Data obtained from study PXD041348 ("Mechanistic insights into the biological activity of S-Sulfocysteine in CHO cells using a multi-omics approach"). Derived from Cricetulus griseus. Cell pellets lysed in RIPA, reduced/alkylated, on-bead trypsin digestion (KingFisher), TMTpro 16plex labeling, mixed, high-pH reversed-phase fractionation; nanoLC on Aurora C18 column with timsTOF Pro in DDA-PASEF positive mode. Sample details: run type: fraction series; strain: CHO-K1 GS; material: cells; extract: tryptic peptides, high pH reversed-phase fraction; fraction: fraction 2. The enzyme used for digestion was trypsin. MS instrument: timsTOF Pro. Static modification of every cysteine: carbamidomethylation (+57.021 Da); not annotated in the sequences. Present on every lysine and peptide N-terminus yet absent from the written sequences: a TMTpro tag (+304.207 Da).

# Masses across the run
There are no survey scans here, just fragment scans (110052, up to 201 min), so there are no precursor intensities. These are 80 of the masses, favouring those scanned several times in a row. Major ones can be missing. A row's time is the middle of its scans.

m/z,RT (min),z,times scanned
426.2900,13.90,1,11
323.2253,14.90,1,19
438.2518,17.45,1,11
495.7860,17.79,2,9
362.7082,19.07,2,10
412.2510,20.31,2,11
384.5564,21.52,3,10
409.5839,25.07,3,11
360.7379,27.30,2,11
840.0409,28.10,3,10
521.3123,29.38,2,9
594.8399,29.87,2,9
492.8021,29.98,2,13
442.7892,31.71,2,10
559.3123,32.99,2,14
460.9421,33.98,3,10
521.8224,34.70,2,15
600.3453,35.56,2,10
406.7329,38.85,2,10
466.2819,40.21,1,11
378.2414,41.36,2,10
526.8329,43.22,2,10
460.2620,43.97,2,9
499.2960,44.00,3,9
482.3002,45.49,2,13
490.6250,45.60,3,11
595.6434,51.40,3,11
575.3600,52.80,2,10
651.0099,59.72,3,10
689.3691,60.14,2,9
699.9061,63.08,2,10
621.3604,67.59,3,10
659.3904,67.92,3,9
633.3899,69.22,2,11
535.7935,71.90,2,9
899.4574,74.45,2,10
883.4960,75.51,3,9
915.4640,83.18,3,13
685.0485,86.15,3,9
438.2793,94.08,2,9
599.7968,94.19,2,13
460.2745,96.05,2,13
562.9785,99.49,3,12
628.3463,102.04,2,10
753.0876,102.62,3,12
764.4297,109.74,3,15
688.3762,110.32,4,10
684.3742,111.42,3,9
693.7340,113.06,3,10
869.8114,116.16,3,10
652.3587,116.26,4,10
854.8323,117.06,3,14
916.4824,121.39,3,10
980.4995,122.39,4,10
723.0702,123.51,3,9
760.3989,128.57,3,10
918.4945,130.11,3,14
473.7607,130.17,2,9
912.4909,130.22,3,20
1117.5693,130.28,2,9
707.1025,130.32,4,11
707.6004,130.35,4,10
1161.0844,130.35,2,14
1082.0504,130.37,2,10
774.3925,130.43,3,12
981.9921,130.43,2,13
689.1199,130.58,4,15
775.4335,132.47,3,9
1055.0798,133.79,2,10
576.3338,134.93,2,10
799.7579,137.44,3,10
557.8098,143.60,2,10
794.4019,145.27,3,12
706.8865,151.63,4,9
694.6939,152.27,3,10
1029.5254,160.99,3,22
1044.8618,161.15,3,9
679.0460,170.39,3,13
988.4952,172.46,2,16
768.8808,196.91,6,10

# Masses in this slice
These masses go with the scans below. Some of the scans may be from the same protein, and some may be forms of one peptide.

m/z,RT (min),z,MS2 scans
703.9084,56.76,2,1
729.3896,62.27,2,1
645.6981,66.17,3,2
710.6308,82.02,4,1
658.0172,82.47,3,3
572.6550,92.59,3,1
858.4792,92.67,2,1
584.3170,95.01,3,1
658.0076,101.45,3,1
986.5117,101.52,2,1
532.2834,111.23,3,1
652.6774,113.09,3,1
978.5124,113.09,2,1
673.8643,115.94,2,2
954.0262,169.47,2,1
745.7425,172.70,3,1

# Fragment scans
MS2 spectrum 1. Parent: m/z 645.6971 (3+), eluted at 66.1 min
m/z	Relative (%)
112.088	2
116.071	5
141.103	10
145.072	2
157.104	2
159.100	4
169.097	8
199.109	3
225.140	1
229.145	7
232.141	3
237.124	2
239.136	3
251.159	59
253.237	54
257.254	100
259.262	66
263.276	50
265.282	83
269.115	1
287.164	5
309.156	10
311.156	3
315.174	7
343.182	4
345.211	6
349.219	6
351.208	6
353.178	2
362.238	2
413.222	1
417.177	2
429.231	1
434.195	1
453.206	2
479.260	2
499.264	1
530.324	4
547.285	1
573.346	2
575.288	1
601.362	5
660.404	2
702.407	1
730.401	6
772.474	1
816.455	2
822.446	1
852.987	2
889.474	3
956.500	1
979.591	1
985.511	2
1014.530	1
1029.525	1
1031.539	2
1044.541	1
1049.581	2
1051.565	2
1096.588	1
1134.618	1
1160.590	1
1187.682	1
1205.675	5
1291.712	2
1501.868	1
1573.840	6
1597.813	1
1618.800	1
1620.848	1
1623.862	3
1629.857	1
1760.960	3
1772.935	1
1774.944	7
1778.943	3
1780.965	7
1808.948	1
Sequences that fit:
1. GPAAEPEKLSDGR - 90%
Source protein: IKBKB interacting protein (Ikbip, G3I2N0)
Annotated peaks: {"y12": 1573.84, "b5": 730.40, "y8": 1205.68, "b4": 601.36, "b3": 530.32, "b12": 1760.96, "y2": 232.14, "imm. R-NH3": 112.09, "b1": 362.24, "y4-NH3": 417.18, "y5": 547.29, "b7": 956.50, "a5": 702.41, "y6": 979.59, "y4": 434.20, "y8-H2O": 1187.68, "b9": 1501.87}

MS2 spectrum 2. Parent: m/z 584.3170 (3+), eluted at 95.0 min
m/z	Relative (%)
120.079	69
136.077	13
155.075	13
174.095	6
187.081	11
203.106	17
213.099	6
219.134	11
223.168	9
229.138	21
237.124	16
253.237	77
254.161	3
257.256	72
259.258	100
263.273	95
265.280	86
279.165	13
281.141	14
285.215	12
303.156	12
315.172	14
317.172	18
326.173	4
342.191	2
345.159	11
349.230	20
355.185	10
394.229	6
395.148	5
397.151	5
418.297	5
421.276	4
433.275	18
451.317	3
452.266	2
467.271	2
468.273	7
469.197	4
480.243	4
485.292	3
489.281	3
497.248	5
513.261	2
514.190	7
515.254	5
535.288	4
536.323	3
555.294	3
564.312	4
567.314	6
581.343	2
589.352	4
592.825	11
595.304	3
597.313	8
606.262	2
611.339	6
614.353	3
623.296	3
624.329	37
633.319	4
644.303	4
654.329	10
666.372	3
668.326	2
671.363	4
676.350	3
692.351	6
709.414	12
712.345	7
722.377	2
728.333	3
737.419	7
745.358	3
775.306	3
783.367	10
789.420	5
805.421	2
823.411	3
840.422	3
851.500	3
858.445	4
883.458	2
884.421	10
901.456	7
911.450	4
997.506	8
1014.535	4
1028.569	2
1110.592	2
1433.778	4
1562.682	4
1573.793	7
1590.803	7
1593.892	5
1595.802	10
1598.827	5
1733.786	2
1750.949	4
Sequences that fit:
1. FDGILTEGEGPRR - 99%
Source protein: ERO1-like protein alpha (Ero1a, A0A8C2LW91)
Annotated peaks: {"imm. F": 120.08, "b3": 624.33, "y11^2": 592.83, "y8-NH3": 884.42, "y7-NH3": 783.37, "y6-NH3": 654.33, "y5-NH3": 597.31, "y9-NH3": 997.51, "b4": 737.42, "y8": 901.46, "y4-NH3": 468.27, "b2": 567.31, "precursor": 1750.95, "y9": 1014.54, "y10^2": 564.31, "y6": 671.36, "y4": 485.29, "y10-NH3": 1110.59}

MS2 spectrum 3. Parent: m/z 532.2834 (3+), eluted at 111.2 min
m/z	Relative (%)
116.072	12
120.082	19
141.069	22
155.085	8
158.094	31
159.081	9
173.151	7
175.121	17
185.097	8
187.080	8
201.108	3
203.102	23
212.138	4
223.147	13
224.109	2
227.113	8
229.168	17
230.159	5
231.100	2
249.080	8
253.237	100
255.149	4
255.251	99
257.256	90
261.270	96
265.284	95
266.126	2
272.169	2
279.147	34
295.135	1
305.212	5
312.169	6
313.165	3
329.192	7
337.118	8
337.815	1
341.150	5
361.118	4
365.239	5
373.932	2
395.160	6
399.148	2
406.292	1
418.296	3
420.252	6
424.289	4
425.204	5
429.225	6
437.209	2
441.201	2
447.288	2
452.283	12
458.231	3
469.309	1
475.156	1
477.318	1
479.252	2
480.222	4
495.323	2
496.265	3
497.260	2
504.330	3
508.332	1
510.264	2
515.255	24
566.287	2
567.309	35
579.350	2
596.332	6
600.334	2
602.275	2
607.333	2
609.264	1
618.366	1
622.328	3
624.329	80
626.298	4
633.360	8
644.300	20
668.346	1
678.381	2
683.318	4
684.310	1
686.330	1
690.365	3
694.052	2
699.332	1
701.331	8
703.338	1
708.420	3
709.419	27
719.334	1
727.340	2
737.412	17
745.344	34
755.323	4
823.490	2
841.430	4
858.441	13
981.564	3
Relative to scan 2, the neutral mass is about 156.10 Da lighter. Recurring here: that scan's b2, b3 and b4. Shifted by that mass: scan 2's y4 to 329.19 (y3 here), y6 to 515.26 (y5 here), y8 to 745.34 (y7 here), y9 to 858.44 (y8 here).
Sequences that fit:
1. FDGILTEGEGPR - 99%
Source protein: ERO1-like protein alpha (Ero1a, A0A8C2LW91)
Annotated peaks: {"b3": 624.33, "b2": 567.31, "y7": 745.34, "y1-NH3": 158.09, "a4": 709.42, "y5": 515.26, "y6": 644.30, "imm. F": 120.08, "y1": 175.12, "b4": 737.41, "y8": 858.44, "b1": 452.28, "y3": 329.19, "a3": 596.33, "y3-NH3": 312.17, "tag ion": 305.21, "a1": 424.29, "y6-H2O": 626.30, "y2-NH3": 255.15, "y4": 458.23, "y2": 272.17, "y4-NH3": 441.20, "y7-H2O": 727.34}

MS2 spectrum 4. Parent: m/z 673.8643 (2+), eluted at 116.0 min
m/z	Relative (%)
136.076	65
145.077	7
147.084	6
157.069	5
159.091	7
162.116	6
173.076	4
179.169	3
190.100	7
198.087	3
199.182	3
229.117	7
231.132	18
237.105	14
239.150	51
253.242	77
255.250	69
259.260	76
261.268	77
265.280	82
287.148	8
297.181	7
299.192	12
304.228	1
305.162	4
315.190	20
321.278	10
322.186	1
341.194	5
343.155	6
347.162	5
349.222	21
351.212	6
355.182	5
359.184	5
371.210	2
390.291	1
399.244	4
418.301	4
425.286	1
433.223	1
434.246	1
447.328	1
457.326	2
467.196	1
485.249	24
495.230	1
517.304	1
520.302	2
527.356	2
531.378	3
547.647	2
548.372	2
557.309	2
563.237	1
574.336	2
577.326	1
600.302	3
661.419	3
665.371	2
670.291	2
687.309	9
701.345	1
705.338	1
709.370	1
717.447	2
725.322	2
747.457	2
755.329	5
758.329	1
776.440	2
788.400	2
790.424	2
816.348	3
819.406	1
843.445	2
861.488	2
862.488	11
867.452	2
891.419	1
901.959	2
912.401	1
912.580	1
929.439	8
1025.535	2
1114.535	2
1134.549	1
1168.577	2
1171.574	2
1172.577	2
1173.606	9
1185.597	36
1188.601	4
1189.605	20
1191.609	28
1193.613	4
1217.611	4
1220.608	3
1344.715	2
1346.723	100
Sequences that fit:
1. LLESDYFR - 90%
Source protein: ERO1-like protein alpha (Ero1a, A0A8C2LW91)
Annotated peaks: {"precursor": 1346.72, "imm. Y": 136.08, "y3": 485.25, "b5": 862.49, "y5": 687.31, "y7": 929.44, "y2-NH3": 305.16, "b1": 418.30, "b2": 531.38, "y6": 816.35, "b6": 1025.54, "b4": 747.46, "y5-NH3": 670.29, "y2": 322.19, "y7-NH3": 912.40}

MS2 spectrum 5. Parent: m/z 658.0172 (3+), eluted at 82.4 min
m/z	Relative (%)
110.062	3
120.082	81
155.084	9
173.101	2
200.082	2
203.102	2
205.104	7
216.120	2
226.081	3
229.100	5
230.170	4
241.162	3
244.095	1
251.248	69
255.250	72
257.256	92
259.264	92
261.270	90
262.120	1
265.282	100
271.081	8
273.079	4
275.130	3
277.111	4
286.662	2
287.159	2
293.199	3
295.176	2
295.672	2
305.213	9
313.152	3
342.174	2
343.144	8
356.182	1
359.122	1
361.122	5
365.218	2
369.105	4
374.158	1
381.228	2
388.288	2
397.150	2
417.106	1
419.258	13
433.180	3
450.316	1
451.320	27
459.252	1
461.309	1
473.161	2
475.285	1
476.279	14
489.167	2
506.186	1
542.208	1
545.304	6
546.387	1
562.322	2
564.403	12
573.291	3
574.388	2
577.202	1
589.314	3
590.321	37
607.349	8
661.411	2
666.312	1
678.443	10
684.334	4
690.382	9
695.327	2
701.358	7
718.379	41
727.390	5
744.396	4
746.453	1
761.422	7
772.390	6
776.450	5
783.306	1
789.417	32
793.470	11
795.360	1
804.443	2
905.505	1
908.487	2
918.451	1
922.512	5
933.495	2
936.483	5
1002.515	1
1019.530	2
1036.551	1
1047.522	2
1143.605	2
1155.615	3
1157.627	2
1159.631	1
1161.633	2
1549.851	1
Sequences that fit:
1. NGNQAFNEDNLK - 99%
Source protein: Ragulator complex protein LAMTOR2 (Lamtor2, G3HG98)
Annotated peaks: {"imm. F": 120.08, "b4": 718.38, "b3": 590.32, "b5": 789.42, "y1": 451.32, "b2": 476.28, "b1": 419.26, "y2": 564.40, "y4": 793.47, "y3": 678.44, "tag ion": 305.21, "a4": 690.38, "a5": 761.42, "b4-NH3": 701.36, "b5-NH3": 772.39, "b6": 936.48, "y5": 922.51, "y4-NH3": 776.45, "b3-NH3": 573.29, "a3": 562.32, "a6": 908.49, "int(NEDN)": 473.16, "y3-NH3": 661.41, "y6-NH3": 1019.53, "int(FNED)": 506.19, "y6": 1036.55, "b2-NH3": 459.25, "int(NED)": 359.12}

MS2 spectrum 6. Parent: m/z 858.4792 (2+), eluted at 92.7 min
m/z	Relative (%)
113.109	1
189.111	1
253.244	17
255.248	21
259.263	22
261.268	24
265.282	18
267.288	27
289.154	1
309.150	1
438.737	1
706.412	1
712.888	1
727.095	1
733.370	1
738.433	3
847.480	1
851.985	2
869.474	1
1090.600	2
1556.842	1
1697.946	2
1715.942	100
Sequences that fit:
1. VSQDLMGTEK - 60%
Source protein: IKBKB interacting protein (Ikbip, G3I2N0), if the peptide is right
Annotated peaks: {"precursor": 1715.94, "y4": 738.43, "y5": 869.47, "b5": 847.48}

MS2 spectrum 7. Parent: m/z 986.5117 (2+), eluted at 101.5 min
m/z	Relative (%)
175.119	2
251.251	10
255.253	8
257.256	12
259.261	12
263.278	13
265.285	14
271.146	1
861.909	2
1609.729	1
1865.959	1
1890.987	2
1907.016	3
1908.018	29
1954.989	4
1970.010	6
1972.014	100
Sequences that fit:
1. M[+15.9949]ENQYQLLQIESR - 60%
Source protein: IKBKB interacting protein (Ikbip, G3I2N0), if the peptide is right
Annotated peaks: {"precursor": 1972.01, "y1": 175.12}

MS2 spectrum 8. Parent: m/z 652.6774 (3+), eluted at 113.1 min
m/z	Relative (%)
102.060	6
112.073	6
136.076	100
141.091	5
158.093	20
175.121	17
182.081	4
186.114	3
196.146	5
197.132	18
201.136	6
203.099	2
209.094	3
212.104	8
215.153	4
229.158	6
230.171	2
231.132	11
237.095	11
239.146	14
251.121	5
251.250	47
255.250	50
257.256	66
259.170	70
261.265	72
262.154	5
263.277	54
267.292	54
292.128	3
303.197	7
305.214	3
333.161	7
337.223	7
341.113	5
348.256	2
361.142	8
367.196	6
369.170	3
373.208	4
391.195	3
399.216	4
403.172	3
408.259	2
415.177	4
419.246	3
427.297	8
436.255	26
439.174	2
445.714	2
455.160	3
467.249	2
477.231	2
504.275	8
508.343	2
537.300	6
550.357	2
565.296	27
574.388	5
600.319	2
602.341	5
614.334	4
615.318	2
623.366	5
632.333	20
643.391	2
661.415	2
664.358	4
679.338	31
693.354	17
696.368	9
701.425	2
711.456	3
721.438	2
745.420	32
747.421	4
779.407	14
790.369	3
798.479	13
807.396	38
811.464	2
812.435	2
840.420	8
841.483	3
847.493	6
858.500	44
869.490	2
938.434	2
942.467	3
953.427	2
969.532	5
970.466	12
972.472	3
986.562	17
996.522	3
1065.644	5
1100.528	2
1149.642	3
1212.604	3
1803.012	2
Sequences that fit:
1. MENQYQLLQIESR - 99%
Source protein: IKBKB interacting protein (Ikbip, G3I2N0)
Annotated peaks: {"imm. Y": 136.08, "y7": 858.50, "b4": 807.40, "y6": 745.42, "b3": 679.34, "b2": 565.30, "b1": 436.26, "y5": 632.33, "y1-NH3": 158.09, "y8": 986.56, "y1": 175.12, "a4": 779.41, "b5": 970.47, "y11^2": 696.37, "y4": 504.28, "a2": 537.30, "y2": 262.15, "y8-NH3": 969.53, "y6^2": 373.21, "y5-H2O": 614.33, "a5": 942.47, "y9": 1149.64, "y3": 391.20, "y7-NH3": 841.48, "b4-NH3": 790.37, "tag ion": 305.21, "y5-NH3": 615.32, "a1": 408.26, "b5-NH3": 953.43}

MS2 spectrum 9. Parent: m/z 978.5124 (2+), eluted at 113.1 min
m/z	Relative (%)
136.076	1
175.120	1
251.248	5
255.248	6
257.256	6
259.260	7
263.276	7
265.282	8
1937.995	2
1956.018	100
Sequences that fit:
1. MENQYQLLQIESR - 60%
Source protein: IKBKB interacting protein (Ikbip, G3I2N0), if the peptide is right
Annotated peaks: {"precursor": 1956.02, "imm. Y": 136.08, "y1": 175.12}

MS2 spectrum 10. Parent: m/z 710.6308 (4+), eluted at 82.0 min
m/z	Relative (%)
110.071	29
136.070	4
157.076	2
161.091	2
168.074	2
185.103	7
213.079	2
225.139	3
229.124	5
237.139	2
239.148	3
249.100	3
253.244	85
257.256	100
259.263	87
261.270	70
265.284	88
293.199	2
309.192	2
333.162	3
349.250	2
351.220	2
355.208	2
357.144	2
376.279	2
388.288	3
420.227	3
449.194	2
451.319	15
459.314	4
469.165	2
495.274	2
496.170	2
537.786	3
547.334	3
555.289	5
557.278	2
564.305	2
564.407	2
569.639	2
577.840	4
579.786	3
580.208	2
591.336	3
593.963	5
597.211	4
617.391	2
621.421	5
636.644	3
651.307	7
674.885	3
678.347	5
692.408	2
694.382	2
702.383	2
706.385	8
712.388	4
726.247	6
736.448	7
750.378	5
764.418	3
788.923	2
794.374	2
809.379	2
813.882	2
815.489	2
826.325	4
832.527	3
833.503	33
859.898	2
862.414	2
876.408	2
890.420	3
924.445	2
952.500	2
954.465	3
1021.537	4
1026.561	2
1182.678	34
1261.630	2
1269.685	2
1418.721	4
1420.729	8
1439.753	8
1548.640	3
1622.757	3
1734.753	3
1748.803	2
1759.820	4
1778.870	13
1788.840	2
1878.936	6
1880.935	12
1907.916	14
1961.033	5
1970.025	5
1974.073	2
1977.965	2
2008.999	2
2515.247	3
Sequences that fit:
1. DCAVKPCHSDEVPDGIK - 99%
Source protein: ERO1-like protein alpha (Ero1a, A0A8C2LW91)
Annotated peaks: {"b5": 1182.68, "y5": 833.50, "imm. H": 110.07, "y1": 451.32, "b11": 1907.92, "b10": 1778.87, "b7": 1439.75, "b3": 651.31, "y4": 736.45, "int(PCHSDE)": 726.25, "b4": 750.38, "b9^3": 555.29, "y3": 621.42, "int(PCHSD)": 597.21, "b11^2": 954.47, "b11^3": 636.64, "int(HSDE)": 469.17, "y5-H2O": 815.49, "y2": 564.41, "b8^2": 788.92}

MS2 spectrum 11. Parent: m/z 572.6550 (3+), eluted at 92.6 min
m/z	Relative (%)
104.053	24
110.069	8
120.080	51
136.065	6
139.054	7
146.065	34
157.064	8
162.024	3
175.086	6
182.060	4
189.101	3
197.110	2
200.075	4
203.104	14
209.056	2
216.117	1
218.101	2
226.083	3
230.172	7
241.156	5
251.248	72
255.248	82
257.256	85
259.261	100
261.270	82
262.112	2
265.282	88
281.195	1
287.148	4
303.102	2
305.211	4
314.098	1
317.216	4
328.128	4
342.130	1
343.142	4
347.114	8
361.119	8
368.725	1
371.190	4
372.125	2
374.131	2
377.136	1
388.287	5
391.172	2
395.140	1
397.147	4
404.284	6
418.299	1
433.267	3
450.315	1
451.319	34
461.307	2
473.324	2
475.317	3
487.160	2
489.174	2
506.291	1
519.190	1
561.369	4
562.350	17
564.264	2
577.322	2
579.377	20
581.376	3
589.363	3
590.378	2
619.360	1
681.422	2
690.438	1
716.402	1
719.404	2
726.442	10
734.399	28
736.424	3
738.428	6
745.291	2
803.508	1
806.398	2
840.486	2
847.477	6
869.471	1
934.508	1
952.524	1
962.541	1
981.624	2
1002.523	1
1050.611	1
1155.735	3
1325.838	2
Sequences that fit:
1. VSQDLMGTEK - 90%
Source protein: IKBKB interacting protein (Ikbip, G3I2N0)
Annotated peaks: {"y1": 451.32, "b4": 734.40, "imm. M": 104.05, "y2-H2O": 562.35, "y4": 738.43, "b1": 404.28, "b5": 847.48, "y3": 681.42, "y5": 869.47, "b4-H2O": 716.40}

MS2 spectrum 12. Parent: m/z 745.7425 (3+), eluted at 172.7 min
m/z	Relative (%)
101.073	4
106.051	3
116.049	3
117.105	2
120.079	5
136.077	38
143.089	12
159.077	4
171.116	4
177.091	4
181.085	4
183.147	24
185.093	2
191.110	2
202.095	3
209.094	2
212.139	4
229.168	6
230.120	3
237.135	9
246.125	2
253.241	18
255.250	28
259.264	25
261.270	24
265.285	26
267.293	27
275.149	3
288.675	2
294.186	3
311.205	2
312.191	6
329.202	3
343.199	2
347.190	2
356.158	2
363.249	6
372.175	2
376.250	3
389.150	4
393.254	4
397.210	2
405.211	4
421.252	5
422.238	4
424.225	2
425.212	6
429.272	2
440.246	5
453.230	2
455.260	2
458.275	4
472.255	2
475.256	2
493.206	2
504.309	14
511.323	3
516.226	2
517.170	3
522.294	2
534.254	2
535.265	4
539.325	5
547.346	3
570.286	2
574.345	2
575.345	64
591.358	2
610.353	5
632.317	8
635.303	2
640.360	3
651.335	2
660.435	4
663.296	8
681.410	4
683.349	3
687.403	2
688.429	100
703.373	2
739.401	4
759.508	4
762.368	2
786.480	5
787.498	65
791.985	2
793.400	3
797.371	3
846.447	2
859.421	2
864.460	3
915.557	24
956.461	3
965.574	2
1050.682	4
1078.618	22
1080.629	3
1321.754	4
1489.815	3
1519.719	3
Sequences that fit:
1. AQALVQYLEEPLTQVAAS - 99%
Source protein: Ragulator complex protein LAMTOR2 (Lamtor2, G3HG98)
Annotated peaks: {"b4": 688.43, "b5": 787.50, "b3": 575.35, "imm. Y": 136.08, "b6": 915.56, "b7": 1078.62, "b2": 504.31, "int(PLT)": 312.19, "int(PLTQ)": 440.25, "int(PLTQVA)": 610.35, "int(QYL)": 405.21, "a5": 759.51, "a4": 660.44, "y2-H2O": 159.08, "a3": 547.35, "b1": 376.25, "y1": 106.05, "int(QYLE)": 534.25, "int(LEE)": 372.18, "int(LTQ)": 343.20, "y4": 347.19}

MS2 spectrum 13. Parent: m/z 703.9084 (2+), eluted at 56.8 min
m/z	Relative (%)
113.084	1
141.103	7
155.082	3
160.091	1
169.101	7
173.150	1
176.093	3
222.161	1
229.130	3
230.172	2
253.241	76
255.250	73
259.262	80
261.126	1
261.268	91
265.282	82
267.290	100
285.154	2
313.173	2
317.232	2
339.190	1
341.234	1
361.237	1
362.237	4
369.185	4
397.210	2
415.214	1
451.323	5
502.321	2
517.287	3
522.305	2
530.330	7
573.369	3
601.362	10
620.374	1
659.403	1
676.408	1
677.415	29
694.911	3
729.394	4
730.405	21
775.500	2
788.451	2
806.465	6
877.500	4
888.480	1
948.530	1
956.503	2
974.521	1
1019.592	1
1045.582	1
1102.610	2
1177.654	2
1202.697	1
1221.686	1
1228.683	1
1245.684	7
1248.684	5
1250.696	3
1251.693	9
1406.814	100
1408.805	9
Against scan 1, the neutral mass is about 528.27 Da lighter. Recurring here: scan 1's b1, b3, b4, b5 and b7. Moved by the same mass: that scan's y6 to 451.32 (y1 here), y8 to 677.42 (y3 here), y12 to 1045.58 (y7 here).
Sequences that fit:
1. GPAAEPEK - 90%
Source protein: IKBKB interacting protein (Ikbip, G3I2N0)
Annotated peaks: {"precursor": 1406.81, "y3": 677.42, "b5": 730.41, "b4": 601.36, "b3": 530.33, "y4": 806.47, "y1": 451.32, "y5": 877.50, "b1": 362.24, "a4": 573.37, "precursor-H2O^2": 694.91, "b7": 956.50, "y4-H2O": 788.45, "a3": 502.32, "y3-H2O": 659.40, "y6": 948.53, "y7": 1045.58}

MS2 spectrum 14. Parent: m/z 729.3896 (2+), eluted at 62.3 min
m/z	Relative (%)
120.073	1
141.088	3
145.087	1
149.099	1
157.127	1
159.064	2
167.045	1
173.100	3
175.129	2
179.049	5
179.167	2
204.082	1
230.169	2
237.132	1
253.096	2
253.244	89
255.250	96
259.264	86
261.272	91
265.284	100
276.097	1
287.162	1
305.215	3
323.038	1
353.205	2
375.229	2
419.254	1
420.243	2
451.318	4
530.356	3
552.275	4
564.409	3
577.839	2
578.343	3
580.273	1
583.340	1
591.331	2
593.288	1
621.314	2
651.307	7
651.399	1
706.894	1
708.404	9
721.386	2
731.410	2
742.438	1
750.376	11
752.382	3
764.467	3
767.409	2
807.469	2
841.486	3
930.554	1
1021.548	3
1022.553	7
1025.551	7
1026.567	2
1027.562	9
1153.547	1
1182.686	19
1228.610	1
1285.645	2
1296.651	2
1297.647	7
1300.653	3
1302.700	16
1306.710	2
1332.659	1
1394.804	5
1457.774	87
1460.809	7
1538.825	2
Compared with scan 10, the neutral mass is about 1381.73 Da lighter. Recurring here: that scan's b3, b4 and b5.
Sequences that fit:
1. DCAVKPC - 55%
Source protein: ERO1-like protein alpha (Ero1a, A0A8C2LW91), if the peptide is right
Annotated peaks: {"precursor": 1457.77, "b5": 1182.69, "b4": 750.38, "y3": 708.40, "b3": 651.31, "y1": 179.05, "a2": 552.28, "tag ion": 305.22, "y4": 807.47, "b1": 420.24, "y2": 276.10, "b2": 580.27, "b5-NH3^2": 583.34}

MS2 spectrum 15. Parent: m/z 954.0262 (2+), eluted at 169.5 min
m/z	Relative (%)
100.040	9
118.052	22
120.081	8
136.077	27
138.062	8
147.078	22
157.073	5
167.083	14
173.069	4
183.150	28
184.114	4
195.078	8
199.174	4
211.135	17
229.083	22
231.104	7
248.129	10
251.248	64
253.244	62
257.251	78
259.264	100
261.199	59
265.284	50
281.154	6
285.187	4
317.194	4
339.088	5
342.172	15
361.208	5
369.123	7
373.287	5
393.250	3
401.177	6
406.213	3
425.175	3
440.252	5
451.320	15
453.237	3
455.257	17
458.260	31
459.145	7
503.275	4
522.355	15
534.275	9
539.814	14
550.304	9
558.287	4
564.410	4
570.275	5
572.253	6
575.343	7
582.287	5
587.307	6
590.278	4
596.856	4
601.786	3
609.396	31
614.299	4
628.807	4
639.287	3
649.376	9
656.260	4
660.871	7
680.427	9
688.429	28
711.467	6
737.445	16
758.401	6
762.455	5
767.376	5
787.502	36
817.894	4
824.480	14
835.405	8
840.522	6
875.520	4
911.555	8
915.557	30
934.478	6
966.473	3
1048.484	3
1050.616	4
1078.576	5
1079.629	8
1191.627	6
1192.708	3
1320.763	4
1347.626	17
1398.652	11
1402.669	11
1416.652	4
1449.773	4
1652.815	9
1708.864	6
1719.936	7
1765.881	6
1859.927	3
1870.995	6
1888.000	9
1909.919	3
Against scan 12, this peptide measures about 328.17 Da lighter. The peaks in common include scan 12's b3, b4, b5 and b6.
Sequences that fit:
1. AQALVQYLEEPLTQ - 99%
Source protein: Ragulator complex protein LAMTOR2 (Lamtor2, G3HG98)
Annotated peaks: {"b5": 787.50, "y4": 458.26, "b6": 915.56, "b4": 688.43, "imm. Y": 136.08, "y1": 147.08, "y2": 248.13, "b3": 575.34, "y5": 587.31, "y3": 361.21, "y4-H2O": 440.25, "y5-NH3": 570.28, "b9": 1320.76, "b10": 1449.77}

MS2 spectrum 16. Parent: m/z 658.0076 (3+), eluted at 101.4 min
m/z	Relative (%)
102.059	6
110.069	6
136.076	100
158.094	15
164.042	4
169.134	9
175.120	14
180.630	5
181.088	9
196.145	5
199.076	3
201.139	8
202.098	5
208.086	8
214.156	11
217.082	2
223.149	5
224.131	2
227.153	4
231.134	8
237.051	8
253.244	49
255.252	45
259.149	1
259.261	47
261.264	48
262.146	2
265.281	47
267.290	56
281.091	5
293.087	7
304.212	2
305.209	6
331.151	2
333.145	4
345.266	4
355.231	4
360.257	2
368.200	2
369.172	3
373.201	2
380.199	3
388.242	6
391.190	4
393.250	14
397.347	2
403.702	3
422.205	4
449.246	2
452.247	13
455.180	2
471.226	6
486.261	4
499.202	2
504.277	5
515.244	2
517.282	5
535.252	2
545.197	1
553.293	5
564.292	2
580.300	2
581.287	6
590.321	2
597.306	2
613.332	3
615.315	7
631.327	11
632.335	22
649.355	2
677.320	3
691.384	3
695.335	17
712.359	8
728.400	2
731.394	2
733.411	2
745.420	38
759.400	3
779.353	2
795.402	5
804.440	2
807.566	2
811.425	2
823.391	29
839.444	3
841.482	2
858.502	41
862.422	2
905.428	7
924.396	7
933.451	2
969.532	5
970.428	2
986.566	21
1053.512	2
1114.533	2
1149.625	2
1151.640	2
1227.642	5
Relative to scan 8, the neutral mass is about 15.99 Da heavier. Recurring here: that scan's y2, y3, y4, y5, y6, y7, y8 and y9. Moved by the same mass: that scan's b1 to 452.25, b2 to 581.29, b3 to 695.34, b4 to 823.39.
Sequences that fit:
1. M[+15.9949]ENQYQLLQIESR - 99%
Source protein: IKBKB interacting protein (Ikbip, G3I2N0)
Annotated peaks: {"imm. Y": 136.08, "y7": 858.50, "y6": 745.42, "b4": 823.39, "y5": 632.34, "y8": 986.57, "b3": 695.34, "y1-NH3": 158.09, "y1": 175.12, "b1": 452.25, "y5-NH3": 615.32, "b2": 581.29, "a2": 553.29, "a4": 795.40, "y8-NH3": 969.53, "y4": 504.28, "y3": 391.19, "y4-H2O": 486.26, "int(QLL)": 355.23, "b3-H2O": 677.32, "y2": 262.15, "y9": 1149.63, "y6-NH3": 728.40, "y7-NH3": 841.48, "b6": 1114.53}

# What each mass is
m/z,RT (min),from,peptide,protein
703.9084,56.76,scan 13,GPAAEPEK,Ikbip
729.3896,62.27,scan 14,DCAVKPC (uncertain),"Ero1a, if the peptide is right"
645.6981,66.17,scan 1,GPAAEPEKLSDGR,Ikbip
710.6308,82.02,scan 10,DCAVKPCHSDEVPDGIK,Ero1a
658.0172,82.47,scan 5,NGNQAFNEDNLK,Lamtor2
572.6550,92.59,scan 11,VSQDLMGTEK,Ikbip
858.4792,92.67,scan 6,VSQDLMGTEK (uncertain),"Ikbip, if the peptide is right"
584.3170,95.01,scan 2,FDGILTEGEGPRR,Ero1a
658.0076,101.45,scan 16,M[+15.9949]ENQYQLLQIESR,Ikbip
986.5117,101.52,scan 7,M[+15.9949]ENQYQLLQIESR (uncertain),"Ikbip, if the peptide is right"
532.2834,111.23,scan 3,FDGILTEGEGPR,Ero1a
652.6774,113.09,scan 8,MENQYQLLQIESR,Ikbip
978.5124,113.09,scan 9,MENQYQLLQIESR (uncertain),"Ikbip, if the peptide is right"
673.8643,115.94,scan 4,LLESDYFR,Ero1a
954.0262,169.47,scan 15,AQALVQYLEEPLTQ,Lamtor2
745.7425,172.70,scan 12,AQALVQYLEEPLTQVAAS,Lamtor2

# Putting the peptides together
- Scans 1, 8, 11, 13 and 16: 4 peptides of IKBKB interacting protein (Ikbip, G3I2N0). These scans cover residues 14-26, 69-81 and 283-292 of its 373 residues. Scans 6, 7 and 9 may belong here too.
- Scans 2, 3, 4 and 10: 4 peptides of ERO1-like protein alpha (Ero1a, A0A8C2LW91). These scans cover residues 68-75, 98-114 and 287-299 of its 467 residues. Scan 14 may belong here too.
- Scans 5, 12 and 15: 3 peptides of Ragulator complex protein LAMTOR2 (Lamtor2, G3HG98). These scans cover residues 59-70 and 108-125 of its 125 residues.